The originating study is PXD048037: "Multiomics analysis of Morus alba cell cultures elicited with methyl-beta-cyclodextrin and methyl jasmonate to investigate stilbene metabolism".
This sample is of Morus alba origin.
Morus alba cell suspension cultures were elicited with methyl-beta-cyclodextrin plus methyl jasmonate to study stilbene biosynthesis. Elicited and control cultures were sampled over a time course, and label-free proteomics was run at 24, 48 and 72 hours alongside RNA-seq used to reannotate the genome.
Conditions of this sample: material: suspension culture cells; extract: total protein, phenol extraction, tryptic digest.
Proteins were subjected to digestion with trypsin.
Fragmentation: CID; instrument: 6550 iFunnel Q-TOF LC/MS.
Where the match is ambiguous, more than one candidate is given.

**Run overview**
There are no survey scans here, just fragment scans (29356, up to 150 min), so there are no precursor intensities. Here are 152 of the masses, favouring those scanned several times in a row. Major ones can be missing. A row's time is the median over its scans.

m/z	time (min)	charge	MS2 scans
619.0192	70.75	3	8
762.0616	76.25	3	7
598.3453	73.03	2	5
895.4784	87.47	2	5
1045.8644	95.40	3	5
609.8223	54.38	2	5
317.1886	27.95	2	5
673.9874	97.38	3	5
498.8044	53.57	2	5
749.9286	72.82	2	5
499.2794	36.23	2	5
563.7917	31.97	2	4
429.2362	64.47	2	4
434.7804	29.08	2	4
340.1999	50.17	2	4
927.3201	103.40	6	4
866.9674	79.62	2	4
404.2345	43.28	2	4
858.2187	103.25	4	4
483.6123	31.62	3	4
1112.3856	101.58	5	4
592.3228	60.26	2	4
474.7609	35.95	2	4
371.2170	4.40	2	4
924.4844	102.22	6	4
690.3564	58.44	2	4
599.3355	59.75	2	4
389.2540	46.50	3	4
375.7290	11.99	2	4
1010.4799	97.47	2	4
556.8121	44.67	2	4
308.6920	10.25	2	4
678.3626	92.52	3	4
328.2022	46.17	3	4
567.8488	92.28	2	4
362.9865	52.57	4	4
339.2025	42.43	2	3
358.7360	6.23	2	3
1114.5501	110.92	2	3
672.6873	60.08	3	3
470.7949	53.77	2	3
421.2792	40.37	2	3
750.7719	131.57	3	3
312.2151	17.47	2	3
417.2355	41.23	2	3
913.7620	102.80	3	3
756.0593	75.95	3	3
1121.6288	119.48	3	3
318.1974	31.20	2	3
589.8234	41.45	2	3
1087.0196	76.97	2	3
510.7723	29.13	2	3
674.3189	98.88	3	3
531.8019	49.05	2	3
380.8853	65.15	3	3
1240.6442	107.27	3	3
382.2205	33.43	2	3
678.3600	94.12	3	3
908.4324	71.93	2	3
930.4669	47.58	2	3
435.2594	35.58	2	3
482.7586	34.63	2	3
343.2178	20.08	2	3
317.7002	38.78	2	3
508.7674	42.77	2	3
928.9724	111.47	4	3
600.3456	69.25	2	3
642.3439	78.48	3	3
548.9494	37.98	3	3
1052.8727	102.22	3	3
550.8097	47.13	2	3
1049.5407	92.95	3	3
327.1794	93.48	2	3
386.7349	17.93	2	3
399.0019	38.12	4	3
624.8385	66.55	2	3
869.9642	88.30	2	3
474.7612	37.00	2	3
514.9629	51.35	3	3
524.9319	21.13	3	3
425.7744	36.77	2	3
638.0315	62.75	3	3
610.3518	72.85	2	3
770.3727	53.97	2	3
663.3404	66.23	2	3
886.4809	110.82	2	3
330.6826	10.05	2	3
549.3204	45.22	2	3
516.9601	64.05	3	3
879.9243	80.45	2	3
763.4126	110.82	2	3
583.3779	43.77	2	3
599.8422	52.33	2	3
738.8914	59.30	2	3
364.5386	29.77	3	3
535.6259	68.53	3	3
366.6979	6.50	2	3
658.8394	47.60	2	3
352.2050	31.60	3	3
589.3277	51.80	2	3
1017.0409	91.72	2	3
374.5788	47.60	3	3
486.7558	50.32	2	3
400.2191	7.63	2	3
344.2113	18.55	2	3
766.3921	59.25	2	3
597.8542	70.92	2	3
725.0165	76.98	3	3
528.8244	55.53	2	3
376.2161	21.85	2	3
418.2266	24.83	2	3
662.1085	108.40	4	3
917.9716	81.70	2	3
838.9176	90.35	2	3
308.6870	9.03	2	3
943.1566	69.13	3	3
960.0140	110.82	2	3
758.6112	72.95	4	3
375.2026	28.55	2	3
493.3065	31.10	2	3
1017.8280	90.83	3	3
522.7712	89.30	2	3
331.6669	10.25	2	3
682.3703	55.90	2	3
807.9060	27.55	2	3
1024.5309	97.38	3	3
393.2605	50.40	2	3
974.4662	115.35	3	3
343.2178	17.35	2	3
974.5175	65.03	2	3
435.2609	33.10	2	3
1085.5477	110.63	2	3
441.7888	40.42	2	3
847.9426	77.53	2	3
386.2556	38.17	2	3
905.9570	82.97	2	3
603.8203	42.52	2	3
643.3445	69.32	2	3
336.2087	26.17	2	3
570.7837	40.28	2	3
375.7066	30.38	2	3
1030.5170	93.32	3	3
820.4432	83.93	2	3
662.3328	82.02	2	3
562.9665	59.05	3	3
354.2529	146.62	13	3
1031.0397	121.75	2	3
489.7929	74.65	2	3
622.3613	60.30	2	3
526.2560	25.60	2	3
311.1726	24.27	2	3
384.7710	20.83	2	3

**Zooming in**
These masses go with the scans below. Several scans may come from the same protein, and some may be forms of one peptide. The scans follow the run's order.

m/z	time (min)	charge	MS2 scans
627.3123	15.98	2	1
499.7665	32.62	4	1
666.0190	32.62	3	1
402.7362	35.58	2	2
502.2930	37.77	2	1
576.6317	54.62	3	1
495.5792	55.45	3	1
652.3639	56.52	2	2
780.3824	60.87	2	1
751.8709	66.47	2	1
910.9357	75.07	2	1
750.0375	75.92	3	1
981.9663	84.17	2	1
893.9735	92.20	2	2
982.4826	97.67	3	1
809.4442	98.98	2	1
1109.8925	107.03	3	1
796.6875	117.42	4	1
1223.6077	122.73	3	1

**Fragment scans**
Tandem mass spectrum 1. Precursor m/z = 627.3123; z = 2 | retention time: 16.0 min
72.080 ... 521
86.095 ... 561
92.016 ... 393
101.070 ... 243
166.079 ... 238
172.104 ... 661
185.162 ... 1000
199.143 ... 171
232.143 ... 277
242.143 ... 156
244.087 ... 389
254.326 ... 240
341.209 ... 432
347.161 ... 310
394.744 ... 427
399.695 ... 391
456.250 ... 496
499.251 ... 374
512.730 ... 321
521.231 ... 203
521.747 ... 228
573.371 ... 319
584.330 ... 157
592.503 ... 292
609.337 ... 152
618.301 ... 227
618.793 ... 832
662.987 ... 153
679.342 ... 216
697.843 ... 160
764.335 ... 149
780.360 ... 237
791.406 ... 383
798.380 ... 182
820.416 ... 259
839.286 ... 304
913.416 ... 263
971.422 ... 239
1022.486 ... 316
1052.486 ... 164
Peptide: VLQDNHSIDGR (95%)
Protein: Uncharacterized RNA-binding protein (L484_003718, W9S372, Morus notabilis)
Matched peaks:
- 72.080: immonium V
- 86.095: immonium L/I
- 101.070: immonium Q
- 185.162: a2+
- 232.143: y2+
- 347.161: y3+
- 399.695: y7++
- 456.250: b4+
- 512.730: y9-NH3++
- 521.231: y9++
- 618.301: precursor-H2O++
- 618.793: precursor-NH3++
- 780.360: y7-H2O+
- 798.380: y7+
- 913.416: y8+
- 1022.486: b9+

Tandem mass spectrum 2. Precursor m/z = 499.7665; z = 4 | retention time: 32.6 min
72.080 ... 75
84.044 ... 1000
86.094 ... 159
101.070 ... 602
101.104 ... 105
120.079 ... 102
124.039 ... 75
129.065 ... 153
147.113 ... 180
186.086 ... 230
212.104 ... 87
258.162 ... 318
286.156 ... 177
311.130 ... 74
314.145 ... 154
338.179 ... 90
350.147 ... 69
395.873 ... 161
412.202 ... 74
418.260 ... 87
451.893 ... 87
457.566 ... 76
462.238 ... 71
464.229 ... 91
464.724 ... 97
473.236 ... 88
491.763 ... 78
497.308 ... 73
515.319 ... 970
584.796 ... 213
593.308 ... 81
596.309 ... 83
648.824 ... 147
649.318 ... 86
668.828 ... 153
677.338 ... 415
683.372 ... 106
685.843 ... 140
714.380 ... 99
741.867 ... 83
Peptide: YFLHQHTIQQGQPATVK (90%)
Protein: Proteasome subunit beta (L484_019878, W9S9W3, Morus notabilis)
Matched peaks:
- 72.080: immonium V
- 84.044: immonium Q-NH3
- 86.094: immonium L/I
- 101.070: immonium Q
- 120.079: immonium F
- 147.113: y1+
- 186.086: int. QG
- 258.162: y5++
- 314.145: int. QQG
- 418.260: y4+
- 451.893: b11+++
- 464.229: b7++
- 497.308: y5-H2O+
- 515.319: y5+
- 584.796: b9++
- 648.824: b10++
- 668.828: b11-NH3++
- 677.338: b11++
- 683.372: y7-NH3+

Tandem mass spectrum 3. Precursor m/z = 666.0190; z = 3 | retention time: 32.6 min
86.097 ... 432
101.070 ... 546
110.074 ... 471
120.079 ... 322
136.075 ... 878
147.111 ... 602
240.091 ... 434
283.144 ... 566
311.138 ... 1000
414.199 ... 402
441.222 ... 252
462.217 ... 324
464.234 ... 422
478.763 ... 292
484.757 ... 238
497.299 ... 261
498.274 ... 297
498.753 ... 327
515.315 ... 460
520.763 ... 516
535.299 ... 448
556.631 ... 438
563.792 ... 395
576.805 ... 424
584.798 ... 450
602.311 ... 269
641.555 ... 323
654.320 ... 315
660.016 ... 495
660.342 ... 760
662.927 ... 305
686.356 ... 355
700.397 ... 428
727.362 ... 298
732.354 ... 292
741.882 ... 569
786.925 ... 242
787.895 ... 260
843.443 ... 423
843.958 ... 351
Same neutral mass as scan 2, in a different charge state and at about the same time. The peaks in common include scan 2's b7++, b9++, y1+ and y5+.
Peptide: YFLHQHTIQQGQPATVK (99%)
Protein: Proteasome subunit beta (L484_019878, W9S9W3, Morus notabilis)
Matched peaks:
- 86.097: immonium L/I
- 101.070: immonium Q
- 120.079: immonium F
- 136.075: immonium Y
- 147.111: y1+
- 283.144: a2+
- 311.138: b2+
- 464.234: b7++
- 478.763: y9++
- 497.299: y5-H2O+
- 515.315: y5+
- 520.763: b8++
- 535.299: y10++
- 584.798: b9++
- 660.016: precursor-H2O+++
- 660.342: precursor-NH3+++
- 700.397: y7+
- 732.354: b12-H2O++
- 786.925: y14++
- 843.443: y15++

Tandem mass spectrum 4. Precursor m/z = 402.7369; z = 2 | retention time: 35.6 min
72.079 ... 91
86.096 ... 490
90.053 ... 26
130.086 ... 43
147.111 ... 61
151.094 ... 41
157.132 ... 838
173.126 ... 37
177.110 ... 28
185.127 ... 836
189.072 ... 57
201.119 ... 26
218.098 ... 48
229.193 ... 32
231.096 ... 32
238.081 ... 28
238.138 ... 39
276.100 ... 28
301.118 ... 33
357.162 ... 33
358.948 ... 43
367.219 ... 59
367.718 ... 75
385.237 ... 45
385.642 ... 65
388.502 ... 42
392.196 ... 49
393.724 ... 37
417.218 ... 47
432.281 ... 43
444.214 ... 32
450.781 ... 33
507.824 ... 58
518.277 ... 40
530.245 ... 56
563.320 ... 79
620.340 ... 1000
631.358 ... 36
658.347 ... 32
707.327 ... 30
Peptide: ALGMSVVK (98%)
Protein: Lactoylglutathione lyase (L484_018049, W9R364, Morus notabilis)
Matched peaks:
- 72.079: immonium V
- 86.096: immonium L/I
- 130.086: y1-NH3+
- 147.111: y1+
- 157.132: a2+
- 185.127: b2+
- 276.100: int. GMS
- 367.219: y7++
- 393.724: precursor-H2O++
- 432.281: y4+
- 563.320: y5+
- 620.340: y6+
- 658.347: b7+

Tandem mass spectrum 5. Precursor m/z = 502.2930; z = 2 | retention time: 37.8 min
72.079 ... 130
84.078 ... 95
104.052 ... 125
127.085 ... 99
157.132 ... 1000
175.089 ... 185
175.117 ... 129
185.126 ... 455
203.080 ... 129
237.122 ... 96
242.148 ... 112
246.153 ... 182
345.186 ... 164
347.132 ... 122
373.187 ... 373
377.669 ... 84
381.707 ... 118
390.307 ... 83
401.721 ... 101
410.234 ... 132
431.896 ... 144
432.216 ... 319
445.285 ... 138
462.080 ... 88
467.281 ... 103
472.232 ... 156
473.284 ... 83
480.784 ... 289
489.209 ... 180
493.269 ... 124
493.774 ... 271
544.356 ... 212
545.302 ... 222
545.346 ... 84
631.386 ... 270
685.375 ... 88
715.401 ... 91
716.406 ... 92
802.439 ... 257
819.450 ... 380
Compared with scan 4, the neutral mass is about 199.11 Da heavier. Recurring here: scan 4's b2+. Moved by the same mass: scan 4's y4+ to 631.386 (y5+ here), y6+ to 819.450 (y7+ here).
Peptide: ALGMSVVK(carb)R (85%)
Protein: Lactoylglutathione lyase (L484_018049, W9R364, Morus notabilis)
Matched peaks:
- 72.079: immonium V
- 104.052: immonium M
- 157.132: a2+
- 175.117: y1+
- 185.126: b2+
- 242.148: b3+
- 373.187: b4+
- 401.721: y7-NH3++
- 410.234: y7++
- 445.285: y3+
- 493.774: precursor-NH3++
- 544.356: y4+
- 631.386: y5+
- 819.450: y7+

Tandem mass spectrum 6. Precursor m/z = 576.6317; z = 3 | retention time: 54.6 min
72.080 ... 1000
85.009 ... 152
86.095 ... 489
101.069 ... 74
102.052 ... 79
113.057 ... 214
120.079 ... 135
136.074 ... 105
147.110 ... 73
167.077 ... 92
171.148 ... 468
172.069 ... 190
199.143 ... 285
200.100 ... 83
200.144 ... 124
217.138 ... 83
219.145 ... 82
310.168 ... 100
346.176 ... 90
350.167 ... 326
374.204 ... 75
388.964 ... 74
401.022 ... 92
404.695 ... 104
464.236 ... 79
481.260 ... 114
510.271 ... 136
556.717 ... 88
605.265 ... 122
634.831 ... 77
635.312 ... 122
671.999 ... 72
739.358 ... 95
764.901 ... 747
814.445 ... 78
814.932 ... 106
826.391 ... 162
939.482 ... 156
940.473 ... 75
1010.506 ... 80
Peptide: GNAYAQIAISTNDVYK (90%)
Protein: Lactoylglutathione lyase (L484_018049, W9R364, Morus notabilis)
Matched peaks:
- 72.080: immonium V
- 86.095: immonium L/I
- 101.069: immonium Q
- 136.074: immonium Y
- 147.110: y1+
- 172.069: b2+
- 404.695: y7-H2O++
- 605.265: b6+
- 739.358: y6+
- 826.391: y7+
- 939.482: y8+
- 1010.506: y9+

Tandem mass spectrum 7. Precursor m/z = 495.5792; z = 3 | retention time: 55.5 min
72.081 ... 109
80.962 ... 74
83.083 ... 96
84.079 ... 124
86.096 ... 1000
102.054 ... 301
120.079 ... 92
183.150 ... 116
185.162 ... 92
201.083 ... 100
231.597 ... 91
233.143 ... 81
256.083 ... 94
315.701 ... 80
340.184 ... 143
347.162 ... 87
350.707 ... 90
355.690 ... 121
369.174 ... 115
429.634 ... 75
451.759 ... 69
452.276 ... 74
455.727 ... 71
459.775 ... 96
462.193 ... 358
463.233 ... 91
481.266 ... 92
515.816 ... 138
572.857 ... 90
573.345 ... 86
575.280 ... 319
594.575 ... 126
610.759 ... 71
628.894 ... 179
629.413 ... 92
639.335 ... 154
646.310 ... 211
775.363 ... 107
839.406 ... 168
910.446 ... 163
Peptide: PLEEGLAEAIDDGR (99%)
Protein: Elongation factor 2 (L484_016271, W9R0F3, Morus notabilis)
Matched peaks:
- 86.096: immonium L/I
- 102.054: immonium E
- 183.150: a2+
- 231.597: y4++
- 340.184: b3+
- 347.162: y3+
- 462.193: y4+
- 575.280: y5+
- 639.335: b6+
- 646.310: y6+
- 775.363: y7+
- 839.406: b8+
- 910.446: b9+

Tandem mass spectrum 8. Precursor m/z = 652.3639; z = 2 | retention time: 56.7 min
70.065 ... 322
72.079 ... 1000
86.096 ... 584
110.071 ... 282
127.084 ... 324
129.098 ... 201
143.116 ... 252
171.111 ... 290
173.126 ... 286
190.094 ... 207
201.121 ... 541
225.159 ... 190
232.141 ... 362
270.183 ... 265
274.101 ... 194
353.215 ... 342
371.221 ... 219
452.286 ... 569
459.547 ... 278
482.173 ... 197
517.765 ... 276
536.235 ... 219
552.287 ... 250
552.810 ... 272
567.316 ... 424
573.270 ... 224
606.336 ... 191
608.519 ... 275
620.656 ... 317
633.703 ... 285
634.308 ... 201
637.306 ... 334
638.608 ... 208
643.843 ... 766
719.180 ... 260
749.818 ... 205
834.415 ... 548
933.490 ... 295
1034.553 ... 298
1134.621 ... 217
Peptide: GIVTVNNFNIGR (99%)
Protein: Beta-galactosidase (L484_005110, W9SI43, Morus notabilis)
Matched peaks:
- 72.079: immonium V
- 86.096: immonium L/I
- 143.116: a2+
- 171.111: b2+
- 201.121: int. VT
- 232.141: y2+
- 270.183: b3+
- 353.215: b4-H2O+
- 452.286: b5-H2O+
- 517.765: y9++
- 567.316: y10++
- 606.336: y5+
- 643.843: precursor-NH3++
- 834.415: y7+
- 933.490: y8+
- 1034.553: y9+

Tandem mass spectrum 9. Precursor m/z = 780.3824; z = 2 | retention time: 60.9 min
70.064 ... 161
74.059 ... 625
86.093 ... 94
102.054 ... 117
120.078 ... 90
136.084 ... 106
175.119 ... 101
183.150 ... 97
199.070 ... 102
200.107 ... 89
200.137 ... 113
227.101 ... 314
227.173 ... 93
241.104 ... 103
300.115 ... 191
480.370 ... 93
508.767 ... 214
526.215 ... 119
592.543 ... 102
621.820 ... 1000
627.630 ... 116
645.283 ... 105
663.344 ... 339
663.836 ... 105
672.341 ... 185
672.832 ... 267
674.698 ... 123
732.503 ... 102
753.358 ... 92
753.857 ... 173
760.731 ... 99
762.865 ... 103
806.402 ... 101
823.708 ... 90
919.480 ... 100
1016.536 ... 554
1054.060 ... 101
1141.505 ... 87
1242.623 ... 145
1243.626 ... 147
Peptide: ESTPEPLC(cam)QVMLR (99%)
Protein: Lactoylglutathione lyase (L484_018049, W9R364, Morus notabilis)
Matched peaks:
- 70.064: immonium P
- 74.059: immonium T
- 86.093: immonium L/I
- 102.054: a1+
- 175.119: y1+
- 199.070: b2-H2O+
- 227.101: int. PE
- 300.115: b3-H2O+
- 508.767: y8++
- 526.215: b5-H2O+
- 621.820: y10++
- 663.344: y11-H2O++
- 663.836: y11-NH3++
- 672.341: y11++
- 806.402: y6+
- 919.480: y7+
- 1016.536: y8+
- 1141.505: b10+
- 1242.623: y10+
- 1243.626: y10+ isotope

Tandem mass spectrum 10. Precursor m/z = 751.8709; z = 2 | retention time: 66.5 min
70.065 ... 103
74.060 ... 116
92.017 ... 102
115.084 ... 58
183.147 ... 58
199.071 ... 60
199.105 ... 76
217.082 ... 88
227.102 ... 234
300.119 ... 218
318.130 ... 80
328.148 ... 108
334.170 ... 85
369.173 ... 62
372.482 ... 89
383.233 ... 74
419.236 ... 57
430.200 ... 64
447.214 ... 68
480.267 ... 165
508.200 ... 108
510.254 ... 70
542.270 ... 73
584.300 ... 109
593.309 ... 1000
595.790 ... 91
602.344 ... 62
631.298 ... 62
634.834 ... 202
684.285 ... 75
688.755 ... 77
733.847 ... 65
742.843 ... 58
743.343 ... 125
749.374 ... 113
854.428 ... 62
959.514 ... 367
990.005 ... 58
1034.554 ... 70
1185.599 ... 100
Relative to scan 9, the neutral mass is about 57.02 Da lighter. Moved by the same mass, divided by the ion's charge: that scan's y6+ to 749.374, y8+ to 959.514, y8++ to 480.267, y10+ to 1185.599, y10++ to 593.309.
Peptide: ESTPEPLCQVMLR (75%)
Protein: Lactoylglutathione lyase (L484_018049, W9R364, Morus notabilis), if the peptide is right
Matched peaks:
- 70.065: immonium P
- 74.060: immonium T
- 199.071: b2-H2O+
- 217.082: b2+
- 227.102: int. PE
- 300.119: b3-H2O+
- 318.130: b3+
- 328.148: int. TPE
- 419.236: y3+
- 480.267: y8++
- 584.300: y10-H2O++
- 593.309: y10++
- 634.834: y11-H2O++
- 743.343: precursor-NH3++
- 749.374: y6+
- 959.514: y8+
- 1185.599: y10+

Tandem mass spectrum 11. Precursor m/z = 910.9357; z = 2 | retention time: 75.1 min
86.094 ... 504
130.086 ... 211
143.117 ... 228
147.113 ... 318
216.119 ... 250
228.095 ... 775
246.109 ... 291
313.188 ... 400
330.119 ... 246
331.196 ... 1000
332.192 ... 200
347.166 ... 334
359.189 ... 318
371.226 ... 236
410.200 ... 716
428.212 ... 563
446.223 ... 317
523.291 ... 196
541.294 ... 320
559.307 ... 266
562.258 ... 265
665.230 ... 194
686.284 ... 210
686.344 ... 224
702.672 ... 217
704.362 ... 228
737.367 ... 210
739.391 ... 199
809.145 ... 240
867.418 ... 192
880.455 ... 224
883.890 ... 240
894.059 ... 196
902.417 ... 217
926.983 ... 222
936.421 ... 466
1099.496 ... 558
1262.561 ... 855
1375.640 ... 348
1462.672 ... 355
Peptide: STGISLYYEMTDEALK (99%)
Protein: Elongation factor 2 (L484_016271, W9R0F3, Morus notabilis)
Matched peaks:
- 86.094: immonium L/I
- 130.086: y1-NH3+
- 147.113: y1+
- 228.095: b3-H2O+
- 246.109: b3+
- 331.196: a4+
- 359.189: b4+
- 371.226: int. GISL
- 428.212: b5-H2O+
- 446.223: b5+
- 541.294: b6-H2O+
- 559.307: b6+
- 704.362: b7-H2O+
- 867.418: y15++
- 902.417: precursor-NH3++
- 936.421: y8+
- 1099.496: y9+
- 1262.561: y10+
- 1375.640: y11+
- 1462.672: y12+

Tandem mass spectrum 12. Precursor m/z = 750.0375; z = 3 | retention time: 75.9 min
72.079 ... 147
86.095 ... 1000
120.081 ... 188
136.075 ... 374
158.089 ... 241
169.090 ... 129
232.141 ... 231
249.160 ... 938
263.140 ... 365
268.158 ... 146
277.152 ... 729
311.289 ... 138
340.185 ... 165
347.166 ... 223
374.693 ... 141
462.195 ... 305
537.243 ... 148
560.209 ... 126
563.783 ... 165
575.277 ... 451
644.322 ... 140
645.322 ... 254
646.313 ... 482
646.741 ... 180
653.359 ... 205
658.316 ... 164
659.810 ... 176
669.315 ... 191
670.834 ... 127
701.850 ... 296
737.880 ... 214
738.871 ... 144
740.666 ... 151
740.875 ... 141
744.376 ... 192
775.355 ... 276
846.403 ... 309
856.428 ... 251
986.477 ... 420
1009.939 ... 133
Compared with scan 7, this peptide measures about 763.37 Da heavier. Shared peaks include that scan's y3+, y4+, y5+, y6+ and y7+.
Peptide: LYMEARPLEEGLAEAIDDGR (99%)
Protein: Elongation factor 2 (L484_016271, W9R0F3, Morus notabilis)
Matched peaks:
- 86.095: immonium L/I
- 136.075: immonium Y
- 232.141: y2+
- 249.160: a2+
- 277.152: b2+
- 340.185: int. PLE
- 347.166: y3+
- 462.195: y4+
- 537.243: b4+
- 575.277: y5+
- 645.322: b11++
- 646.313: y6+
- 701.850: b12++
- 775.355: y7+
- 846.403: y8+
- 856.428: y16++
- 986.477: y18++

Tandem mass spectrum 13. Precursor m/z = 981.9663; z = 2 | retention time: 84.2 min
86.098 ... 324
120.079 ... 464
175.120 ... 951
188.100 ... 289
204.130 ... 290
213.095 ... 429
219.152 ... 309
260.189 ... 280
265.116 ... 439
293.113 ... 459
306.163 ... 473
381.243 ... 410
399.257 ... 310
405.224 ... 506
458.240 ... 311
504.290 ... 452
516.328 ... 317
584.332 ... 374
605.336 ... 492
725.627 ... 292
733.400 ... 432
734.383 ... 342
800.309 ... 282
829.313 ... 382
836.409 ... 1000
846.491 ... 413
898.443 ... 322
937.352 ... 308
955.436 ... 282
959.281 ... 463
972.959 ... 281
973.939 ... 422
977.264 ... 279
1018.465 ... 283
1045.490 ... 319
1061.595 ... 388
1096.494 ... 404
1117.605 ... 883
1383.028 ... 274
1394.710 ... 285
Peptide: EYFENYGDVLQTVVMR (99%)
Protein: Uncharacterized RNA-binding protein (L484_003718, W9S372, Morus notabilis)
Matched peaks:
- 86.098: immonium L/I
- 120.079: immonium F
- 175.120: y1+
- 265.116: a2+
- 293.113: b2+
- 306.163: y2+
- 405.224: y3+
- 504.290: y4+
- 605.336: y5+
- 733.400: y6+
- 829.313: b6-NH3+
- 846.491: y7+
- 972.959: precursor-H2O++
- 1117.605: y10+
- 1394.710: y12+

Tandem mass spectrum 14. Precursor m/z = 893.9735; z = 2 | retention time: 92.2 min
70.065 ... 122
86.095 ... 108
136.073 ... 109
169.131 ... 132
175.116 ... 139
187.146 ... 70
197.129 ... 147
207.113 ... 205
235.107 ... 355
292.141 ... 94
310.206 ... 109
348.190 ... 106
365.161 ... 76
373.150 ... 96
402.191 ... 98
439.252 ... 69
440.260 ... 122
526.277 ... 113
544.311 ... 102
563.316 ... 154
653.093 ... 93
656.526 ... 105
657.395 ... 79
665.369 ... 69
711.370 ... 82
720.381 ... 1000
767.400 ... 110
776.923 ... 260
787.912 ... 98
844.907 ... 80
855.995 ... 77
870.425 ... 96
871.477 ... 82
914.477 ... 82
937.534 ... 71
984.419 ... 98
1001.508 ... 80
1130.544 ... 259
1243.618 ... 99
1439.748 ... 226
Peptide: AYLPVIESFGFSSTLR (99%)
Protein: Elongation factor 2 (L484_016271, W9R0F3, Morus notabilis)
Matched peaks:
- 70.065: immonium P
- 86.095: immonium L/I
- 136.073: immonium Y
- 169.131: int. PV-CO
- 175.116: y1+
- 197.129: int. PV
- 207.113: a2+
- 235.107: b2+
- 348.190: b3+
- 439.252: int. PVIE
- 544.311: b5+
- 563.316: y5+
- 657.395: b6+
- 711.370: y13-H2O++
- 720.381: y13++
- 767.400: y7+
- 776.923: y14++
- 914.477: y8+
- 1001.508: y9+
- 1130.544: y10+
- 1243.618: y11+
- 1439.748: y13+

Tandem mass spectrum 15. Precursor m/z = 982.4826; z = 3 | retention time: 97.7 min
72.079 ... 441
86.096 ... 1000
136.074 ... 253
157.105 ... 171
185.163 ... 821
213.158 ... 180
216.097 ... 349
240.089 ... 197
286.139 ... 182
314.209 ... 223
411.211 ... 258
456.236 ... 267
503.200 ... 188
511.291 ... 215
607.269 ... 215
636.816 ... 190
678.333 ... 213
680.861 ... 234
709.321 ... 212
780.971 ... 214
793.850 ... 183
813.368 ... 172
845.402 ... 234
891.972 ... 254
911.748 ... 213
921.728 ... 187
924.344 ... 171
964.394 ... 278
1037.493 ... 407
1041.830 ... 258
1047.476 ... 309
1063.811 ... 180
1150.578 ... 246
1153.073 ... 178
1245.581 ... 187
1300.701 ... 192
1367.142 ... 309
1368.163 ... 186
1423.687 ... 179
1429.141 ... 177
Peptide: VIENANVIMATYEDPLLGDVMVYPEK plus a sodium ion in place of a proton (+21.982 Da), site not determined (40%)
Protein: Elongation factor 2 (L484_016271, W9R0F3, Morus notabilis), if the peptide is right
Matched peaks:
- 72.079: immonium V
- 86.096: immonium L/I
- 136.074: immonium Y
- 185.163: a2+
- 213.158: b2+
- 286.139: int. LGD
- 314.209: a3+
- 680.861: y12++
- 1037.493: y9+
- 1150.578: y10+
- 1153.073: y20++
- 1245.581: y22++
- 1367.142: y24++
- 1423.687: y25++

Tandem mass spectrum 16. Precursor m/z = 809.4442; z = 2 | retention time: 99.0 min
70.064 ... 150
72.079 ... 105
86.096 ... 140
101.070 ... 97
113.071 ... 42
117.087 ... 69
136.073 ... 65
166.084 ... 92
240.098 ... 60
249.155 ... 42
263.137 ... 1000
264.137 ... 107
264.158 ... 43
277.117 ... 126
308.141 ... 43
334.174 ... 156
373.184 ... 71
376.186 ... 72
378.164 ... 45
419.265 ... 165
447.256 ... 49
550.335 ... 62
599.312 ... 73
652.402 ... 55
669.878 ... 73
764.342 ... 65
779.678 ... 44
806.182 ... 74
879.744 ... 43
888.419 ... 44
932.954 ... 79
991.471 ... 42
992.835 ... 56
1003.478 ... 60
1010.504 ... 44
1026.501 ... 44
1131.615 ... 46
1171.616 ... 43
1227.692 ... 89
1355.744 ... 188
Peptide: IYGIPLGGTIIEQPF (70%)
Protein: Proteasome subunit beta (L484_019878, W9S9W3, Morus notabilis), if the peptide is right
Matched peaks:
- 70.064: immonium P
- 86.096: immonium L/I
- 101.070: immonium Q
- 136.073: immonium Y
- 166.084: y1+
- 249.155: a2+
- 263.137: y2+
- 334.174: b3+
- 373.184: y3-H2O+
- 447.256: b4+
- 1171.616: y11+
- 1227.692: b12+
- 1355.744: b13+

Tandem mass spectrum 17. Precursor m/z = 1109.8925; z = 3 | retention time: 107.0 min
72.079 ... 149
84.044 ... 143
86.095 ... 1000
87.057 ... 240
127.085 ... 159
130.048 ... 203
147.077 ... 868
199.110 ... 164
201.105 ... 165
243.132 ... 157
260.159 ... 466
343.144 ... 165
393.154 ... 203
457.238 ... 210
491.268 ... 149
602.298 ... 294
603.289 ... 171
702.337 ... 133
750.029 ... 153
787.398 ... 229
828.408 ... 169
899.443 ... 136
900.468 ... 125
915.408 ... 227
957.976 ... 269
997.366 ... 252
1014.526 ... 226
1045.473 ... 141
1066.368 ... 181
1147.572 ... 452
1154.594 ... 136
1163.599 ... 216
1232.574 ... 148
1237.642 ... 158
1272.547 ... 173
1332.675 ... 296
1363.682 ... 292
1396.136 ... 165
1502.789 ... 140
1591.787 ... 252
Peptide: LPLWHEELEPQNSLLDILNASSPEPMNIQ (90%)
Protein: Proteasome subunit beta (L484_019878, W9S9W3, Morus notabilis)
Matched peaks:
- 84.044: immonium E-H2O
- 86.095: immonium L/I
- 130.048: y1-NH3+
- 147.077: y1+
- 243.132: y2-NH3+
- 260.159: y2+
- 343.144: int. PMN
- 602.298: y5+
- 787.398: b13++
- 828.408: y7+
- 900.468: b15++
- 915.408: y8+
- 957.976: b16++
- 1014.526: b17++
- 1147.572: b9+
- 1154.594: b20-H2O++
- 1163.599: b20++
- 1363.682: b24++

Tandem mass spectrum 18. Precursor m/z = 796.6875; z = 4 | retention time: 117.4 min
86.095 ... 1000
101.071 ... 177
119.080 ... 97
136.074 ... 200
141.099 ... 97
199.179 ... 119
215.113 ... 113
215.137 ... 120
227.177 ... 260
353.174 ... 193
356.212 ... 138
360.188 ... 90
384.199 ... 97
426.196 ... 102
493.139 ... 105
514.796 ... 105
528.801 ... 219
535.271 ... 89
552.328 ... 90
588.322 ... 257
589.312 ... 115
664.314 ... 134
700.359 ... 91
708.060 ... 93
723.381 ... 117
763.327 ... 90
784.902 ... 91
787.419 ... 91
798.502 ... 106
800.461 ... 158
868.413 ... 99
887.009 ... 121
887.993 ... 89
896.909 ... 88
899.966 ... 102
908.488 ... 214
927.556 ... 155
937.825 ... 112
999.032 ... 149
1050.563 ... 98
Peptide: LLEPVYLVEIQAPEQALGGIYSVLNQK(carb)R (40%)
Protein: Elongation factor 2 (L484_016271, W9R0F3, Morus notabilis), if the peptide is right
Matched peaks:
- 86.095: immonium L/I
- 101.071: immonium Q
- 136.074: immonium Y
- 199.179: a2+
- 227.177: b2+
- 356.212: b3+
- 360.188: int. PVY
- 426.196: int. QAPE
- 588.322: y4+
- 800.461: y6+
- 899.966: y16-NH3++
- 908.488: y16++
- 927.556: b8+
- 999.032: y18-H2O++
- 1050.563: y8+

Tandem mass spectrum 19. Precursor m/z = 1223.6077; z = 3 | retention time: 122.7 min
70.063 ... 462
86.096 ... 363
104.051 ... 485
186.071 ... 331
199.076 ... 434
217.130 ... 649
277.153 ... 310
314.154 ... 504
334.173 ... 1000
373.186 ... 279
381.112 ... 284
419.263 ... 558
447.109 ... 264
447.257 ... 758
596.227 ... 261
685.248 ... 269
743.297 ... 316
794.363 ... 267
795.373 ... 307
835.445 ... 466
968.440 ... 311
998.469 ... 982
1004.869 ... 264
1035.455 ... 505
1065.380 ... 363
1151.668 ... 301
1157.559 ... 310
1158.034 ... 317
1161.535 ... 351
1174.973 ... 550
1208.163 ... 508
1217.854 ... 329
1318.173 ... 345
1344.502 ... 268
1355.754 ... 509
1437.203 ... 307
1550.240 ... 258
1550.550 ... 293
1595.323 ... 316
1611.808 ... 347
Peptide: IYGIPLGGTIIEQPFSIGGSGSSYLYGFFDQAWK (60%)
Protein: Proteasome subunit beta (L484_019878, W9S9W3, Morus notabilis), if the peptide is right
Matched peaks:
- 70.063: immonium P
- 86.096: immonium L/I
- 277.153: b2+
- 334.173: b3+
- 373.186: int. QPF
- 419.263: a4+
- 447.257: b4+
- 998.469: y8+
- 1157.559: y21++
- 1161.535: y9+
- 1355.754: b13+
- 1611.808: y30++

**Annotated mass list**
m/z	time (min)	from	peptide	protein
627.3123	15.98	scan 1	VLQDNHSIDGR	Uncharacterized RNA-binding protein (W9S372)
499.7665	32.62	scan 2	YFLHQHTIQQGQPATVK	Proteasome subunit beta (W9S9W3)
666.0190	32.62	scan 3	YFLHQHTIQQGQPATVK	Proteasome subunit beta (W9S9W3)
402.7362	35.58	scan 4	ALGMSVVK	Lactoylglutathione lyase (W9R364)
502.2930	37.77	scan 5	ALGMSVVK(carb)R	Lactoylglutathione lyase (W9R364)
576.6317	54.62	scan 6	GNAYAQIAISTNDVYK	Lactoylglutathione lyase (W9R364)
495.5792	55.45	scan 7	PLEEGLAEAIDDGR	Elongation factor 2 (W9R0F3)
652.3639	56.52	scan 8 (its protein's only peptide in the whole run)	GIVTVNNFNIGR	Beta-galactosidase (W9SI43) (rests on one peptide)
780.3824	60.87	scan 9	ESTPEPLC(cam)QVMLR	Lactoylglutathione lyase (W9R364)
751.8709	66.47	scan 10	ESTPEPLCQVMLR (uncertain)	Lactoylglutathione lyase (W9R364), if the peptide is right
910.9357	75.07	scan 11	STGISLYYEMTDEALK	Elongation factor 2 (W9R0F3)
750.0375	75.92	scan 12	LYMEARPLEEGLAEAIDDGR	Elongation factor 2 (W9R0F3)
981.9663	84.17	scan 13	EYFENYGDVLQTVVMR	Uncharacterized RNA-binding protein (W9S372)
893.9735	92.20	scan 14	AYLPVIESFGFSSTLR	Elongation factor 2 (W9R0F3)
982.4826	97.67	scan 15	VIENANVIMATYEDPLLGDVMVYPEK + a sodium ion in place of a proton (+21.982 Da) (site open) (only a guess)	Elongation factor 2 (W9R0F3), if the peptide is right
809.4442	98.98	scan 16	IYGIPLGGTIIEQPF (uncertain)	Proteasome subunit beta (W9S9W3), if the peptide is right
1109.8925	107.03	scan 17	LPLWHEELEPQNSLLDILNASSPEPMNIQ	Proteasome subunit beta (W9S9W3)
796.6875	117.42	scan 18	LLEPVYLVEIQAPEQALGGIYSVLNQK(carb)R (only a guess)	Elongation factor 2 (W9R0F3), if the peptide is right
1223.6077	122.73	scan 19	IYGIPLGGTIIEQPFSIGGSGSSYLYGFFDQAWK (uncertain)	Proteasome subunit beta (W9S9W3), if the peptide is right

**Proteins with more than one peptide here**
- Scans 1 and 13: 2 peptides of Uncharacterized RNA-binding protein (L484_003718, W9S372, Morus notabilis). These scans cover residues 24-39 and 63-73 of its 450 residues.
- Scans 2, 3 and 17: 2 peptides of Proteasome subunit beta (L484_019878, W9S9W3, Morus notabilis). These scans cover residues 77-93 and 217-245 of its 245 residues. Scans 16 and 19 may belong here too.
- Scans 4, 5, 6 and 9: 4 peptides of Lactoylglutathione lyase (L484_018049, W9R364, Morus notabilis). These scans cover residues 151-163, 177-185 and 223-238 of its 295 residues. Scan 10 may belong here too.
- Scans 7, 11, 12 and 14: 4 peptides of Elongation factor 2 (L484_016271, W9R0F3, Morus notabilis). These scans cover residues 110-125, 625-644 and 809-824 of its 881 residues. Scans 15 and 18 may belong here too.